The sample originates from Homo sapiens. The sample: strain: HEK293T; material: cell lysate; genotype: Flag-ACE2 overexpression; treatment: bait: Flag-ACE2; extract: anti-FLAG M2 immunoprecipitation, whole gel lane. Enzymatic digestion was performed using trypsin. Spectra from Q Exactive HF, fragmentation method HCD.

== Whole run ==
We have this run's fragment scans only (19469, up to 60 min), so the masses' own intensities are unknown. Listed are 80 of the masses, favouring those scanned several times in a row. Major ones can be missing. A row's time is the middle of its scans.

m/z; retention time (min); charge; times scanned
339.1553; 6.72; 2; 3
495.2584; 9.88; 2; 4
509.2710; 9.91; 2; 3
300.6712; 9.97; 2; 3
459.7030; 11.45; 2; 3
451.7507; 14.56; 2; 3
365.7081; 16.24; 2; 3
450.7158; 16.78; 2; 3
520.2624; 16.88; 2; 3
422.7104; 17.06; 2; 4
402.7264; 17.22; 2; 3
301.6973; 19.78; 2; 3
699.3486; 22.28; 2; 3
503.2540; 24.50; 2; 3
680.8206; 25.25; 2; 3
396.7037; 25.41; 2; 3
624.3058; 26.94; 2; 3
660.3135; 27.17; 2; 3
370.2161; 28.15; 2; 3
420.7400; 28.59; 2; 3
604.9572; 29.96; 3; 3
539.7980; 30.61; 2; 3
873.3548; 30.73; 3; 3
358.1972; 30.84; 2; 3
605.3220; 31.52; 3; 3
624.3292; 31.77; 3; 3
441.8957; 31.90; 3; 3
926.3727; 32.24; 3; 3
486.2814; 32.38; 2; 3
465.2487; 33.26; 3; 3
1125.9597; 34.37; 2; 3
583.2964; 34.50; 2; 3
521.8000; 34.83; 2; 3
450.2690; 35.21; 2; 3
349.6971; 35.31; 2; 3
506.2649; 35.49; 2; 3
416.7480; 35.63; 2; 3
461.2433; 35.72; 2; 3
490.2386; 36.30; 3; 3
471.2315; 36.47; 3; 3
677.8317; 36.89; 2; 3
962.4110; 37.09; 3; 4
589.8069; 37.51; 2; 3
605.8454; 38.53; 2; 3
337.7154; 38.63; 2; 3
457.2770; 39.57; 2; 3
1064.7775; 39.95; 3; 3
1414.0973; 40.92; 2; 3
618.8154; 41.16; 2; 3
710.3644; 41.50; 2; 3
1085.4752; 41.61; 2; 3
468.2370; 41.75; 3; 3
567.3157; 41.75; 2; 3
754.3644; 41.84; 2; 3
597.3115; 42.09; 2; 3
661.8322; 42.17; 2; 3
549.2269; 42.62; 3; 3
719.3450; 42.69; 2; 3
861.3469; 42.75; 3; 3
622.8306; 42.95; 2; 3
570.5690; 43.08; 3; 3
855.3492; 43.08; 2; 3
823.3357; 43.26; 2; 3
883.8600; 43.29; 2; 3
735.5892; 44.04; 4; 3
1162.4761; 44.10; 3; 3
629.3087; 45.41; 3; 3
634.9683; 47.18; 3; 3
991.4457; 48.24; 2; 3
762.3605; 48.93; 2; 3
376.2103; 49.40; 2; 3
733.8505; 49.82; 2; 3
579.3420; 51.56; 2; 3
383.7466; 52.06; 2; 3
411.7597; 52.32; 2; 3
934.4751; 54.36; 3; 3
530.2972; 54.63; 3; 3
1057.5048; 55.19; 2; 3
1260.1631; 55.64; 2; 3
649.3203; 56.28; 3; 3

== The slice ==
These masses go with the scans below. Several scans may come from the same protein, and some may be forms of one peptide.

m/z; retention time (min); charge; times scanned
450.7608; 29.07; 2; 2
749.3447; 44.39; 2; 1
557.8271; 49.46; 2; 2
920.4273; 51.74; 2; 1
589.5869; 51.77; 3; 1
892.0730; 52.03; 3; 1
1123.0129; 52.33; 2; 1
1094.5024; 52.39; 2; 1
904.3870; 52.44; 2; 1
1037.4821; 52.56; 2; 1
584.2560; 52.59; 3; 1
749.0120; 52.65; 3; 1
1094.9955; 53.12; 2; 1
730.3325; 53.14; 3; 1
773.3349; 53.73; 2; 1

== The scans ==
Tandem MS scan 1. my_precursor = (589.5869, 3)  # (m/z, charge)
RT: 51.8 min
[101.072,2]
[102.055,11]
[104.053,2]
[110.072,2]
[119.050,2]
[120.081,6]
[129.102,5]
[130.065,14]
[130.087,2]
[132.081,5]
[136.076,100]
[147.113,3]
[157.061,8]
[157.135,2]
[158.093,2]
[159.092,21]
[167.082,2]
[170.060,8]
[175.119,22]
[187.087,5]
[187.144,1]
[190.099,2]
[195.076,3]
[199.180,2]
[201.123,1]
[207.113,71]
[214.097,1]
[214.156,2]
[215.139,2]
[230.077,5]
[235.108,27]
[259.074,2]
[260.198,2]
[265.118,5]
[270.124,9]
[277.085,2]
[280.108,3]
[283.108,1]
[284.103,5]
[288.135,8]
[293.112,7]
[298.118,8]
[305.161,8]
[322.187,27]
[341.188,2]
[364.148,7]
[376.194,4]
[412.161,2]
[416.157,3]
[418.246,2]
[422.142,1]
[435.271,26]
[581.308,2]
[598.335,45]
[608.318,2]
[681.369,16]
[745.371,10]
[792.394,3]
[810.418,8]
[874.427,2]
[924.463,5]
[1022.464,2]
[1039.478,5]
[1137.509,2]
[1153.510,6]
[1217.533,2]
Match: AYEWNDNEM(+15.99)YLFR [0.99]
Fragment ions:
  102.055 immonium E
  104.053 immonium M
  120.081 immonium F
  136.076 immonium Y
  158.093 y1-NH3
  159.092 immonium W
  175.119 y1
  207.113 a2
  230.077 int ND
  235.108 b2
  259.074 int EM(+15.99)-H2O
  265.118 int YE-CO
  277.085 int EM(+15.99)
  293.112 int YE
  305.161 y2-NH3
  322.187 y2
  364.148 b3
  416.157 int WND
  418.246 y3-NH3
  435.271 y3
  581.308 y4-NH3
  598.335 y4
  681.369 y5-CH4SO
  745.371 y5
  810.418 y6-CH4SO
  924.463 y7-CH4SO
  1039.478 y8-CH4SO
  1217.533 y9

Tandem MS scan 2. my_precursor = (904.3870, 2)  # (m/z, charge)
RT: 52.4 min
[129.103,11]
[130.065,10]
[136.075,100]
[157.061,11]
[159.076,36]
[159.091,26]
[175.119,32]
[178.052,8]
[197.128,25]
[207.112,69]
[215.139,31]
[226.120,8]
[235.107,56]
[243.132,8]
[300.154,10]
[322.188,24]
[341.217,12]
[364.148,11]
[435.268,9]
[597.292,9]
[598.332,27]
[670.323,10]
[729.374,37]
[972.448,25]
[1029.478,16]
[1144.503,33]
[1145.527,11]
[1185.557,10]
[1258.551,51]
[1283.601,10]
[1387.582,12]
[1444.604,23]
Against scan 1, this peptide measures about 41.02 Da heavier. Recurring here: scan 1's b2, b3, y1, y2, y3 and y4. Shifted by that mass: scan 1's y9 to 1258.551.
Match: AYEWNDNE(+57.02)MYLFR [0.60]; AYEWND(+57.02)NEMYLFR [0.15]
Same sequence; the site is what is uncertain.
Fragment ions for the first candidate:
  136.075 immonium Y
  159.091 immonium W
  175.119 y1
  207.112 a2
  235.107 b2
  322.188 y2
  364.148 b3
  435.268 y3
  598.332 y4
  729.374 y5
  1029.478 y7
  1144.503 y8
  1258.551 y9
  1444.604 y10

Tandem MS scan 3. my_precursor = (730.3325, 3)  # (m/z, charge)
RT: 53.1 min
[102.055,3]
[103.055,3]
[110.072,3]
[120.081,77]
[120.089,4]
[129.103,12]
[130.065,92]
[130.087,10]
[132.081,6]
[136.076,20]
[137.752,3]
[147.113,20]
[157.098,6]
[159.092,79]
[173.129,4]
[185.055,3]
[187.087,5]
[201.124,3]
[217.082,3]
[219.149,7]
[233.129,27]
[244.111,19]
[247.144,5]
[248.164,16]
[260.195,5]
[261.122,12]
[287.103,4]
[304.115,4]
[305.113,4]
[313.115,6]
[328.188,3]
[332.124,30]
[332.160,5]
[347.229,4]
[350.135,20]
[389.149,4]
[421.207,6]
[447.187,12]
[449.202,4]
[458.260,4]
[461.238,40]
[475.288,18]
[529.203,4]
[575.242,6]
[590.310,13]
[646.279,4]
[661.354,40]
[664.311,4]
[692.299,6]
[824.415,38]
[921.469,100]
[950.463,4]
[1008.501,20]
Match: N(+0.98)SFVGWSTDWSPYADQSIK [0.98]
Fragment ions:
  120.081 immonium F
  129.103 y1-H2O
  130.087 y1-NH3
  136.076 immonium Y
  147.113 y1
  157.098 int VG
  159.092 immonium W
  173.129 int SI-CO
  185.055 b2-H2O
  201.124 int SI
  217.082 int TD
  219.149 int FV-CO
  233.129 int PY-CO
  247.144 int FV
  260.195 y2
  261.122 int PY
  304.115 int STD
  332.124 b3-H2O
  332.160 int PYA
  347.229 y3
  350.135 b3
  421.207 a4
  447.187 int PYAD
  449.202 b4
  458.260 y4-NH3
  461.238 y8++
  475.288 y4
  590.310 y5
  661.354 y6
  664.311 a6
  692.299 b6
  824.415 y7
  921.469 y8
  1008.501 y9

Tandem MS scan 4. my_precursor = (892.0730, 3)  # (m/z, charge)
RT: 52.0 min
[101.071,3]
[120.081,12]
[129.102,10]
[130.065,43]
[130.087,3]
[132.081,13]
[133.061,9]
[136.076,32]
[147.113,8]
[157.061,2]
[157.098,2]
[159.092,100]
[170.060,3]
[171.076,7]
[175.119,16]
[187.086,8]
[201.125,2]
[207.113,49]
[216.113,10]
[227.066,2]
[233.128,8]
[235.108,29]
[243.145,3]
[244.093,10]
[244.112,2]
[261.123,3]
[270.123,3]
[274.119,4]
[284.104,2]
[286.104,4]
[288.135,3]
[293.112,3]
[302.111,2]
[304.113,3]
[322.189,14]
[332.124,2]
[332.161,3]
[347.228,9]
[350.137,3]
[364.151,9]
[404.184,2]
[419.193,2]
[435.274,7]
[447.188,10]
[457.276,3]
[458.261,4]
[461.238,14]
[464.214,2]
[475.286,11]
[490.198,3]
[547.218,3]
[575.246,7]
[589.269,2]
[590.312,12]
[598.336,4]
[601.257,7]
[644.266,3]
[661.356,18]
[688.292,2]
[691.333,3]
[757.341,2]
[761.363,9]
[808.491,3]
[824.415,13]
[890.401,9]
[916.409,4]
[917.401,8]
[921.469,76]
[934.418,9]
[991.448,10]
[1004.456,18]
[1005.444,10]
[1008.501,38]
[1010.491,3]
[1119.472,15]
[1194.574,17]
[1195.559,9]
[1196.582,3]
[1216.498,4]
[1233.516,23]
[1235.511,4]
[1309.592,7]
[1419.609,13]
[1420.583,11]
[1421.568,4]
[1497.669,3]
Relative to scan 3, the neutral mass is about 485.22 Da heavier. The peaks in common include scan 3's y3, y4, y5, y6, y7, y8, y8++ and y9. Moved by the same mass: that scan's b4 to 934.418 (b8 here).
Match: DQNKN(+0.98)SFVGWSTDWSPYADQSIK [0.55]; DQN(+0.98)KNSFVGWSTDWSPYADQSIK [0.45]
Same sequence; the site is what is uncertain.
Fragment ions for the first candidate:
  101.071 immonium Q
  120.081 immonium F
  129.102 y1-H2O
  130.087 y1-NH3
  136.076 immonium Y
  147.113 y1
  157.098 int VG
  159.092 immonium W
  201.125 int SI
  227.066 b2-NH3
  233.128 int PY-CO
  235.108 b4-NH3++
  243.145 int NK
  244.093 b2
  261.123 int PY
  274.119 int WS
  286.104 int STD-H2O
  302.111 int DW
  304.113 int STD
  332.124 int N(+0.98)SF-H2O
  332.161 int PYA
  347.228 y3
  350.137 int N(+0.98)SF
  419.193 int SPYA
  447.188 int PYAD
  457.276 y4-H2O
  458.261 y4-NH3
  461.238 y8++
  475.286 y4
  575.246 int PYADQ
  589.269 b10++
  590.312 y5
  601.257 b5
  661.356 y6
  688.292 b6
  824.415 y7
  916.409 b8-H2O
  917.401 b8-NH3
  921.469 y8
  934.418 b8
  991.448 b9
  1008.501 y9
  1194.574 y10
  1309.592 y11
  1497.669 y13

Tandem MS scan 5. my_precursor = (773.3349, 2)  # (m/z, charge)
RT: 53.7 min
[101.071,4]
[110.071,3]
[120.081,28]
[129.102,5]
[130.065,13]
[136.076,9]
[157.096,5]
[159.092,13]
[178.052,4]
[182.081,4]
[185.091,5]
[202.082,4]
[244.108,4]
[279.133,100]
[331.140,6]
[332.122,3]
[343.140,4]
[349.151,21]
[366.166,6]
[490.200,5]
Match: NSFVGWSTDWSPY [0.85]
Fragment ions:
  120.081 immonium F
  129.102 int VG-CO
  136.076 immonium Y
  157.096 int VG
  159.092 immonium W
  182.081 y1
  185.091 int SP
  202.082 b2
  244.108 int GW
  279.133 y2
  331.140 b3-H2O
  332.122 b3-NH3
  349.151 b3
  366.166 y3

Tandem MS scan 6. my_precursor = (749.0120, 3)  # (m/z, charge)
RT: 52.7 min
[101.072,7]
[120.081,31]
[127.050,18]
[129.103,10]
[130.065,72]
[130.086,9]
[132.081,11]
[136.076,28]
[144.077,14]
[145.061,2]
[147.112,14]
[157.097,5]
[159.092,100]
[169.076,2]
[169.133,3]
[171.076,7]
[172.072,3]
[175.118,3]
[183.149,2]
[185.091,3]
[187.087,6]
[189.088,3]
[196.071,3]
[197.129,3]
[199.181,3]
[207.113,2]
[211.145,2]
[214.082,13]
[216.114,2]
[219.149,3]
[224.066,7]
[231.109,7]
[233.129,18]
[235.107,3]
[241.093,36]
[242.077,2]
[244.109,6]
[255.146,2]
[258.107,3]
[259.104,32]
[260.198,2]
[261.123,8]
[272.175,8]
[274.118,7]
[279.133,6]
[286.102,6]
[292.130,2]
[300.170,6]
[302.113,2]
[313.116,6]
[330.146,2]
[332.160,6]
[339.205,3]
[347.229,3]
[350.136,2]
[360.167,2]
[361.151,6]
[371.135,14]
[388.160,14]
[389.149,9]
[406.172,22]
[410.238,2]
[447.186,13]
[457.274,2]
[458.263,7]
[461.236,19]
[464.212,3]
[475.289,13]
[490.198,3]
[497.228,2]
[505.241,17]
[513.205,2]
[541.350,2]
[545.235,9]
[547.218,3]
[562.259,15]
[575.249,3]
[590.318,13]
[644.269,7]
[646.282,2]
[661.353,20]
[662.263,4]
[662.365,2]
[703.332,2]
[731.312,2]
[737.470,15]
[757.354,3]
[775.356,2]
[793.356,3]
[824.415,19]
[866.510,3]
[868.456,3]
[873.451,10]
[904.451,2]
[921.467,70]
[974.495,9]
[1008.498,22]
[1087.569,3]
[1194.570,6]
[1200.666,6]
Compared with scan 3, this peptide measures about 56.04 Da heavier. Recurring here: that scan's y3, y4, y5, y6, y7, y8, y8++ and y9. Moved by the same mass: scan 3's b3 to 406.172, b4 to 505.241.
Match: (+57.02)-NSFVGWSTDWSPYADQSIK [0.90]
Fragment ions:
  101.072 immonium Q
  120.081 immonium F
  129.103 y1-H2O
  130.086 y1-NH3
  136.076 immonium Y
  144.077 a1
  147.112 y1
  157.097 int VG
  159.092 immonium W
  171.076 int ST-H2O
  172.072 b1
  185.091 int SP
  189.088 int ST
  207.113 int SF-CO
  216.114 int GW-CO
  231.109 a2
  233.129 int PY-CO
  235.107 int SF
  241.093 b2-H2O
  242.077 b2-NH3
  244.109 int GW
  259.104 b2
  260.198 y2
  261.123 int PY
  274.118 int WS
  302.113 int DW
  332.160 int PYA
  347.229 y3
  350.136 int YAD
  388.160 b3-H2O
  389.149 b3-NH3
  406.172 b3
  447.186 int PYAD
  457.274 y4-H2O
  458.263 y4-NH3
  461.236 y8++
  475.289 y4
  505.241 b4
  545.235 b5-NH3
  562.259 b5
  575.249 int PYADQ
  590.318 y5
  661.353 y6
  731.312 b6-NH3
  824.415 y7
  904.451 y8-NH3
  921.467 y8
  1008.498 y9
  1194.570 y10

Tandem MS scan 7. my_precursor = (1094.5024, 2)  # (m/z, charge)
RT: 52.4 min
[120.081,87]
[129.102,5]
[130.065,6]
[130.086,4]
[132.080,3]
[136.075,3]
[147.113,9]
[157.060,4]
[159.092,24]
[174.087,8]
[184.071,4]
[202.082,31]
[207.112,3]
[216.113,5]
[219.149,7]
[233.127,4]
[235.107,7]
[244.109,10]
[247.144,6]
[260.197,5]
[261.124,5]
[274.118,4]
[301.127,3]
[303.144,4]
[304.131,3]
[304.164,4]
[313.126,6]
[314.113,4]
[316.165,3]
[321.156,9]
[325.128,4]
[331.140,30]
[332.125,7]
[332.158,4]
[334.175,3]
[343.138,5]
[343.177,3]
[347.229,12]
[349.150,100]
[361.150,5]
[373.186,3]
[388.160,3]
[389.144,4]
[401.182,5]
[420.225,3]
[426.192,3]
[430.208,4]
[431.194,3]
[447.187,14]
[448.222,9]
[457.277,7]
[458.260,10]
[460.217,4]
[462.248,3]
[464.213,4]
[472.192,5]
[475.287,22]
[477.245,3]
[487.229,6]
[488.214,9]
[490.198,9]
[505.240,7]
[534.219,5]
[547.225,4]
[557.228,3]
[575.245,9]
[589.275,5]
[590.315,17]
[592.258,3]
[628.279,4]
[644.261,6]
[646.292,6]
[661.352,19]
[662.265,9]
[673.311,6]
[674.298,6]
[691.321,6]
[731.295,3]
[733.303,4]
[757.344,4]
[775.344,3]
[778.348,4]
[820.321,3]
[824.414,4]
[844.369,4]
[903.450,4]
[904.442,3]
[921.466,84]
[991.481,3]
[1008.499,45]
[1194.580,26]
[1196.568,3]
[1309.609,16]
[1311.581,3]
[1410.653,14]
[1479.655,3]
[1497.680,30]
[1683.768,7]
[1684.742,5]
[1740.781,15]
Compared with scan 6, this peptide measures about 57.02 Da lighter. The peaks in common include scan 6's y3, y4, y5, y6, y7, y8, y9 and y10. Moved by the same mass: that scan's b2 to 202.082, b3 to 349.150, b4 to 448.222, b5 to 505.240.
Match: NSFVGWSTDWSPYADQSIK [0.99]
Fragment ions:
  120.081 immonium F
  129.102 y1-H2O
  130.086 y1-NH3
  136.075 immonium Y
  147.113 y1
  159.092 immonium W
  174.087 a2
  184.071 b2-H2O
  202.082 b2
  207.112 int SF-CO
  216.113 int GW-CO
  219.149 int FV-CO
  233.127 int PY-CO
  235.107 int SF
  244.109 int GW
  247.144 int FV
  260.197 y2
  261.124 int PY
  274.118 int WS
  304.164 int FVG
  316.165 int SFV-H2O
  321.156 a3
  331.140 b3-H2O
  332.125 b3-NH3
  332.158 int PYA
  334.175 int SFV
  343.177 int VGW
  347.229 y3
  349.150 b3
  389.144 int DWS
  420.225 a4
  430.208 b4-H2O
  431.194 b4-NH3
  447.187 int PYAD
  448.222 b4
  457.277 y4-H2O
  458.260 y4-NH3
  475.287 y4
  477.245 a5
  487.229 b5-H2O
  488.214 b5-NH3
  505.240 b5
  575.245 int PYADQ
  589.275 y10-NH3++
  590.315 y5
  661.352 y6
  673.311 b6-H2O
  674.298 b6-NH3
  691.321 b6
  778.348 b7
  824.414 y7
  903.450 y8-H2O
  904.442 y8-NH3
  921.466 y8
  991.481 y9-NH3
  1008.499 y9
  1194.580 y10
  1309.609 y11
  1410.653 y12
  1497.680 y13
  1683.768 y14
  1740.781 y15

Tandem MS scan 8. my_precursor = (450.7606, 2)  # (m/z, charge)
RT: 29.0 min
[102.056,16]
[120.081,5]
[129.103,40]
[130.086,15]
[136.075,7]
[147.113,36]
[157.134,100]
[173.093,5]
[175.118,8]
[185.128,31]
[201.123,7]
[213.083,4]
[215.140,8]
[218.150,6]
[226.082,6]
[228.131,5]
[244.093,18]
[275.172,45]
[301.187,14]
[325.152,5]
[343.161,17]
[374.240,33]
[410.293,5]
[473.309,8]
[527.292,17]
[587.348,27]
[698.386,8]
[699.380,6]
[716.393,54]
Match: ALENVVGAK [0.99]
Fragment ions:
  102.056 immonium E
  129.103 y1-H2O
  130.086 y1-NH3
  147.113 y1
  157.134 a2
  185.128 b2
  201.123 y2-NH3
  218.150 y2
  226.082 int EN-H2O
  244.093 int EN
  275.172 y3
  325.152 int ENV-H2O
  343.161 int ENV
  374.240 y4
  473.309 y5
  587.348 y6
  698.386 y7-H2O
  716.393 y7

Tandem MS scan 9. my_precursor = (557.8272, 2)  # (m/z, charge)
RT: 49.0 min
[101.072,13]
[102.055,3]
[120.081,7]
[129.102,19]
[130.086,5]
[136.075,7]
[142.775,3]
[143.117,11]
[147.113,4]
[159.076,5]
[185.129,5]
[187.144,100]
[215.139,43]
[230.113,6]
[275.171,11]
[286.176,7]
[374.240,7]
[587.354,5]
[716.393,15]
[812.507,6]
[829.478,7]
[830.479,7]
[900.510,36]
Against scan 8, this peptide measures about 214.13 Da heavier. The peaks in common include that scan's y1, y3, y4, y6 and y7.
Match: TLALENVVGAK [0.99]
Fragment ions:
  102.055 immonium E
  129.102 y1-H2O
  130.086 y1-NH3
  147.113 y1
  185.129 int LA
  187.144 a2
  215.139 b2
  275.171 y3
  286.176 b3
  374.240 y4
  587.354 y6
  716.393 y7
  829.478 y8
  830.479 y8 M+1
  900.510 y9

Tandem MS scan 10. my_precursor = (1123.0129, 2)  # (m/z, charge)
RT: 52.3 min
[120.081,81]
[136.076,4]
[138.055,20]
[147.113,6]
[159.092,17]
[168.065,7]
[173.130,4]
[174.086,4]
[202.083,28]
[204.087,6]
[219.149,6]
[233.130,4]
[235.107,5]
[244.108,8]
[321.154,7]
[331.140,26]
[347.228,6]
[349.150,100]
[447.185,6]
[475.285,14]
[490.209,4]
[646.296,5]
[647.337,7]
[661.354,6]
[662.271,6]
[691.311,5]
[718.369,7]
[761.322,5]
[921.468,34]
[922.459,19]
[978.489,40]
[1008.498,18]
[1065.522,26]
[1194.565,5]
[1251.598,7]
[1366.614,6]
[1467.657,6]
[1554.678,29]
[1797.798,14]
Same neutral mass as scan 6, at another charge and at about the same time. A modification may sit on another residue here, which would move the fragments between the two sites. The peaks in common include scan 6's y1, y3 and y4.
Match: NSFVGWSTDWSPYAD(+57.02)QSIK [0.90]
Fragment ions:
  120.081 immonium F
  136.076 immonium Y
  147.113 y1
  159.092 immonium W
  174.086 a2
  202.083 b2
  235.107 int SF
  244.108 int GW
  321.154 a3
  331.140 b3-H2O
  347.228 y3
  349.150 b3
  475.285 y4
  647.337 y5
  691.311 b6
  718.369 y6
  761.322 b7-NH3
  978.489 y8
  1065.522 y9
  1251.598 y10
  1366.614 y11
  1467.657 y12
  1554.678 y13
  1797.798 y15

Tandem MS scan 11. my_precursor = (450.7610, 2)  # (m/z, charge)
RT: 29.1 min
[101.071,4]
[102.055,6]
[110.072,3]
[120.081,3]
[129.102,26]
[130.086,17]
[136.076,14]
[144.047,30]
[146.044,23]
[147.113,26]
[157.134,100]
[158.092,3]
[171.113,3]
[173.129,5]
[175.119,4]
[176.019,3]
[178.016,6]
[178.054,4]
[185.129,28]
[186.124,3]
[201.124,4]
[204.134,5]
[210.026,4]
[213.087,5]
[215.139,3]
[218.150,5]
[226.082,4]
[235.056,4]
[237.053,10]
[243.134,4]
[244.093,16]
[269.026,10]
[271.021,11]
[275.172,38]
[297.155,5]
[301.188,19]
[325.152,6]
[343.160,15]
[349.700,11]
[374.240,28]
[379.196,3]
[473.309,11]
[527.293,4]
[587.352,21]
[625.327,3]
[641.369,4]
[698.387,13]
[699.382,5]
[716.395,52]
The same precursor as scan 8 and at about the same time. The peaks in common include that scan's b2, y1, y2, y3, y4, y5, y6 and y7.
Match: ALENVVGAK [0.99]
Fragment ions:
  102.055 immonium E
  129.102 y1-H2O
  130.086 y1-NH3
  147.113 y1
  157.134 a2
  185.129 b2
  201.124 y2-NH3
  215.139 int LE-CO
  218.150 y2
  226.082 int EN-H2O
  243.134 int LE
  244.093 int EN
  275.172 y3
  325.152 int ENV-H2O
  343.160 int ENV
  349.700 y7-H2O++
  374.240 y4
  473.309 y5
  587.352 y6
  698.387 y7-H2O
  716.395 y7

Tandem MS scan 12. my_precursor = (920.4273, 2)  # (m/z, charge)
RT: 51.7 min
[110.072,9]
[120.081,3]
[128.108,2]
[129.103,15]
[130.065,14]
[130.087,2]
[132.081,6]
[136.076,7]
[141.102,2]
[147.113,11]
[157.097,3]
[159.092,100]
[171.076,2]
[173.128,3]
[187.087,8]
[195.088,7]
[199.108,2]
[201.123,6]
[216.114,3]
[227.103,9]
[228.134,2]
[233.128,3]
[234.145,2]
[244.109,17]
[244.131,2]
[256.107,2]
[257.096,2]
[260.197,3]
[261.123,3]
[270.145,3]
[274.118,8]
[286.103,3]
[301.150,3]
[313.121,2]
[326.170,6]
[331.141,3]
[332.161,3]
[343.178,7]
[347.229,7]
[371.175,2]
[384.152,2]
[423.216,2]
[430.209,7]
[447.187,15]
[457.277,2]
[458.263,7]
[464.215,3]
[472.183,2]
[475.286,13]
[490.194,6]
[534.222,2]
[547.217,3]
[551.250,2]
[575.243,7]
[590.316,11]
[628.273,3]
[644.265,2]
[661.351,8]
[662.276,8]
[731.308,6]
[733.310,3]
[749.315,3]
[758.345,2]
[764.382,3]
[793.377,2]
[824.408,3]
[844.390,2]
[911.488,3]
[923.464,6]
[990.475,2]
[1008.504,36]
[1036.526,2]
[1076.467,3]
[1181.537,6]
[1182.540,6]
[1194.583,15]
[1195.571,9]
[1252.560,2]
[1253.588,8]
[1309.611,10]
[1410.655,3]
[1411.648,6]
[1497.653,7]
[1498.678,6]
Compared with scan 7, this peptide measures about 348.15 Da lighter. Shared peaks include that scan's y4, y5, y6, y7, y9, y10, y11 and y12. Moved by the same mass: that scan's b6 to 343.178 (b3 here), b7 to 430.209 (b4 here).
Match: VGWSTDWSPYADQSIK [0.99]
Fragment ions:
  129.103 a2
  130.087 y1-NH3
  136.076 immonium Y
  147.113 y1
  157.097 b2
  159.092 immonium W
  173.128 int SI-CO
  201.123 int SI
  216.114 int GW-CO
  233.128 int PY-CO
  244.109 int GW
  256.107 int WS-H2O
  260.197 y2
  261.123 int PY
  274.118 int WS
  331.141 int GWS
  332.161 int PYA
  343.178 b3
  347.229 y3
  371.175 int WSP
  430.209 b4
  447.187 int PYAD
  457.277 y4-H2O
  458.263 y4-NH3
  475.286 y4
  490.194 int WSTD
  575.243 int PYADQ
  590.316 y5
  628.273 b6-H2O
  661.351 y6
  662.276 int PYADQS
  824.408 y7
  1008.504 y9
  1194.583 y10
  1309.611 y11
  1410.655 y12

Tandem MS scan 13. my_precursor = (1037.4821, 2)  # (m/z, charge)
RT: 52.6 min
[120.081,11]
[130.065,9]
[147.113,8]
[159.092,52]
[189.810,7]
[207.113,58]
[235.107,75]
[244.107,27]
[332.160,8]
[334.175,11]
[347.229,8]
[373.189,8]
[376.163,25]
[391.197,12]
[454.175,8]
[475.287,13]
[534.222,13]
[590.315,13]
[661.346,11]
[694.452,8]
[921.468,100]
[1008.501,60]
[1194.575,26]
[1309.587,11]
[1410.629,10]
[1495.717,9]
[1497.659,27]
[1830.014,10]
Against scan 7, the neutral mass is about 114.04 Da lighter. Shared peaks include scan 7's y3, y4, y5, y6, y8, y9, y10 and y11. Moved by the same mass: that scan's b3 to 235.107 (b2 here), b4 to 334.175 (b3 here), b5 to 391.197 (b4 here).
Match: SFVGWSTDWSPYADQSIK [0.99]
Fragment ions:
  120.081 immonium F
  147.113 y1
  159.092 immonium W
  207.113 a2
  235.107 b2
  244.107 int GW
  332.160 int PYA
  334.175 b3
  347.229 y3
  373.189 b4-H2O
  391.197 b4
  475.287 y4
  590.315 y5
  661.346 y6
  921.468 y8
  1008.501 y9
  1194.575 y10
  1309.587 y11

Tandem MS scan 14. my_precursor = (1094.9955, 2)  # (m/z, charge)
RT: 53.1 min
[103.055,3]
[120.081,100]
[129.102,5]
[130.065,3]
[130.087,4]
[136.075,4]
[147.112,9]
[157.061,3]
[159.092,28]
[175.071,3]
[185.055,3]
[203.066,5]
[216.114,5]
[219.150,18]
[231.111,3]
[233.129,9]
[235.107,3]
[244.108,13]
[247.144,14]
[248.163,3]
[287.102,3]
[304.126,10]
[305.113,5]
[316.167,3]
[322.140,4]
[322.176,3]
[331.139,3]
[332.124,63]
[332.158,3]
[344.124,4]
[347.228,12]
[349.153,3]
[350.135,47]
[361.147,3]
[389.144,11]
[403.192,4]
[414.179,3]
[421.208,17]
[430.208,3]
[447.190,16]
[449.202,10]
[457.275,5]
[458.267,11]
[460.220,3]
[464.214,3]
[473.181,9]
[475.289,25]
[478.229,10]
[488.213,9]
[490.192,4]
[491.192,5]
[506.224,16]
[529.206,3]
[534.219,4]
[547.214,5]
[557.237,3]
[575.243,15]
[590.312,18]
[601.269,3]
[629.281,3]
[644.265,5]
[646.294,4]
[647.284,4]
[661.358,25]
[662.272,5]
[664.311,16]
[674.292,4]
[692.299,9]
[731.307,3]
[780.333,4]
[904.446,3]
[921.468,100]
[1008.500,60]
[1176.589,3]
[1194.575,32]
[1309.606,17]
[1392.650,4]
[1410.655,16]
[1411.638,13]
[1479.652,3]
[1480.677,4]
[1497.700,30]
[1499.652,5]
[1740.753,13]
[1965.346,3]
The same neutral mass as scan 3, at another charge and at about the same time. Recurring here: that scan's b6, y1, y3, y4, y5, y6, y8 and y9.
Match: N(+0.98)SFVGWSTDWSPYADQSIK [0.99]
Fragment ions:
  120.081 immonium F
  129.102 y1-H2O
  130.087 y1-NH3
  136.075 immonium Y
  147.112 y1
  159.092 immonium W
  175.071 a2
  185.055 b2-H2O
  203.066 b2
  216.114 int GW-CO
  219.150 int FV-CO
  235.107 int SF
  244.108 int GW
  247.144 int FV
  322.140 a3
  331.139 int GWS
  332.124 b3-H2O
  332.158 int PYA
  347.228 y3
  350.135 b3
  389.144 int DWS
  421.208 a4
  430.208 int VGWS
  447.190 int PYAD
  449.202 b4
  457.275 y4-H2O
  458.267 y4-NH3
  475.289 y4
  478.229 a5
  488.213 b5-H2O
  490.192 int WSTD
  506.224 b5
  575.243 int PYADQ
  590.312 y5
  646.294 y11-H2O++
  661.358 y6
  664.311 a6
  674.292 b6-H2O
  692.299 b6
  904.446 y8-NH3
  921.468 y8
  1008.500 y9
  1194.575 y10
  1309.606 y11
  1392.650 y12-H2O
  1410.655 y12
  1480.677 y13-NH3
  1497.700 y13

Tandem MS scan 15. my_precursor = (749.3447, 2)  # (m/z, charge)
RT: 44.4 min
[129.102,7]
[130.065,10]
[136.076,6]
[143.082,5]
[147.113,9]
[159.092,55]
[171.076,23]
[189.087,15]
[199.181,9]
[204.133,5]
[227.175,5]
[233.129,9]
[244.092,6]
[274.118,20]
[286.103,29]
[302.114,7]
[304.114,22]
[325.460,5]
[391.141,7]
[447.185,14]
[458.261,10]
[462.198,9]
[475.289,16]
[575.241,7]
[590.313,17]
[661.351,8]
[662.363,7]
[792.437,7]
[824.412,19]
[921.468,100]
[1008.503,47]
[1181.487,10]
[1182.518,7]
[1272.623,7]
Compared with scan 12, this peptide measures about 342.17 Da lighter. The peaks in common include that scan's y1, y4, y5, y6, y7 and y9.
Match: STDWSPYADQSIK [0.99]
Fragment ions:
  129.102 y1-H2O
  136.076 immonium Y
  147.113 y1
  159.092 immonium W
  171.076 b2-H2O
  189.087 b2
  244.092 int DQ
  274.118 int WS
  286.103 b3-H2O
  302.114 int DW
  304.114 b3
  447.185 int PYAD
  458.261 y4-NH3
  475.289 y4
  590.313 y5
  661.351 y6
  824.412 y7
  921.468 y8
  1008.503 y9

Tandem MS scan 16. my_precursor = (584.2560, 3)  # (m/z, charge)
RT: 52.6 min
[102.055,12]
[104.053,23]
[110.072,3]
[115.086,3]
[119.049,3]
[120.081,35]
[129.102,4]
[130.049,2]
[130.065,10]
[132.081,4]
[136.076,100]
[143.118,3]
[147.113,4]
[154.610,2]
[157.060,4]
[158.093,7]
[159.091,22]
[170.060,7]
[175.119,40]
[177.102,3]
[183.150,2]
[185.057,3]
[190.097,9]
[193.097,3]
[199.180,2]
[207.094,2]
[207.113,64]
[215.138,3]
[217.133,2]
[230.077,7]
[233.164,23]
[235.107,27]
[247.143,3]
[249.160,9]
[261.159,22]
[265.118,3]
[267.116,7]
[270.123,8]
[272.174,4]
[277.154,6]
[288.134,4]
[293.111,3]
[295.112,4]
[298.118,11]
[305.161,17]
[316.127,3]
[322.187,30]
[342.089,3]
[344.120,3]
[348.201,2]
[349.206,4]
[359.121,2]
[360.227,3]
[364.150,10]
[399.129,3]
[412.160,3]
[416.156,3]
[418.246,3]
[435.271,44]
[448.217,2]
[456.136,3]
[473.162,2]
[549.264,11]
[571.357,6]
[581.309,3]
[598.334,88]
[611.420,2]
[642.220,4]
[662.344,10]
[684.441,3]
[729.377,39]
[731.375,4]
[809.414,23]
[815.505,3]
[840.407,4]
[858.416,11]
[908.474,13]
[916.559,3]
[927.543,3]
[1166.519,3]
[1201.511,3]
Compared with scan 1, this peptide measures about 15.99 Da lighter. Recurring here: that scan's b2, b3, y1, y2, y3 and y4. Moved by the same mass: that scan's y5 to 729.377.
Match: AYEWNDNEMYLFR [0.99]
Fragment ions:
  102.055 immonium E
  104.053 immonium M
  120.081 immonium F
  136.076 immonium Y
  158.093 y1-NH3
  159.091 immonium W
  175.119 y1
  207.113 a2
  230.077 int ND
  233.164 int LF-CO
  235.107 b2
  249.160 int YL-CO
  261.159 int LF
  265.118 int YE-CO
  267.116 int MY-CO
  277.154 int YL
  288.134 int EW-CO
  293.111 int YE
  295.112 int MY
  298.118 int EW-H2O
  305.161 y2-NH3
  316.127 int EW
  322.187 y2
  344.120 int NDN
  359.121 int DNE
  364.150 b3
  416.156 int WND
  418.246 y3-NH3
  435.271 y3
  473.162 int NDNE
  581.309 y4-NH3
  598.334 y4
  729.377 y5
  840.407 y6-H2O
  858.416 y6

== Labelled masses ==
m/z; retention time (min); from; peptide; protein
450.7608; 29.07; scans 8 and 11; ALENVVGAK; ACE2
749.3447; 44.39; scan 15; STDWSPYADQSIK; ACE2
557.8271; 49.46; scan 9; TLALENVVGAK; ACE2
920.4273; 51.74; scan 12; VGWSTDWSPYADQSIK; ACE2
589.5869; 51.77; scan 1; AYEWNDNEM(+15.99)YLFR; ACE2
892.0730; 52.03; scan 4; DQNKN(+0.98)SFVGWSTDWSPYADQSIK (site uncertain); ACE2
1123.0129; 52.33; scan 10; NSFVGWSTDWSPYAD(+57.02)QSIK; ACE2
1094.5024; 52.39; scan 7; NSFVGWSTDWSPYADQSIK; ACE2
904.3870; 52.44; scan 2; AYEWNDNE(+57.02)MYLFR (uncertain); ACE2, if the peptide is right
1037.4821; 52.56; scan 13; SFVGWSTDWSPYADQSIK; ACE2
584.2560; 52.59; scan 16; AYEWNDNEMYLFR; ACE2
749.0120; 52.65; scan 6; (+57.02)-NSFVGWSTDWSPYADQSIK; ACE2
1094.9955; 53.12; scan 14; N(+0.98)SFVGWSTDWSPYADQSIK; ACE2
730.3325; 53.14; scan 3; N(+0.98)SFVGWSTDWSPYADQSIK; ACE2
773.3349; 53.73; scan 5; NSFVGWSTDWSPY; ACE2

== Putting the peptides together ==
- Scans 1, 3, 4, 5, 6, 7, 8, 9, 10, 11, 12, 13, 14, 15 and 16: 9 peptides of Angiotensin-converting enzyme 2 (ACE2, Q9BYF1). These scans cover residues 567-577, 597-619 and 632-644 of its 805 residues. Scan 2 may belong here too.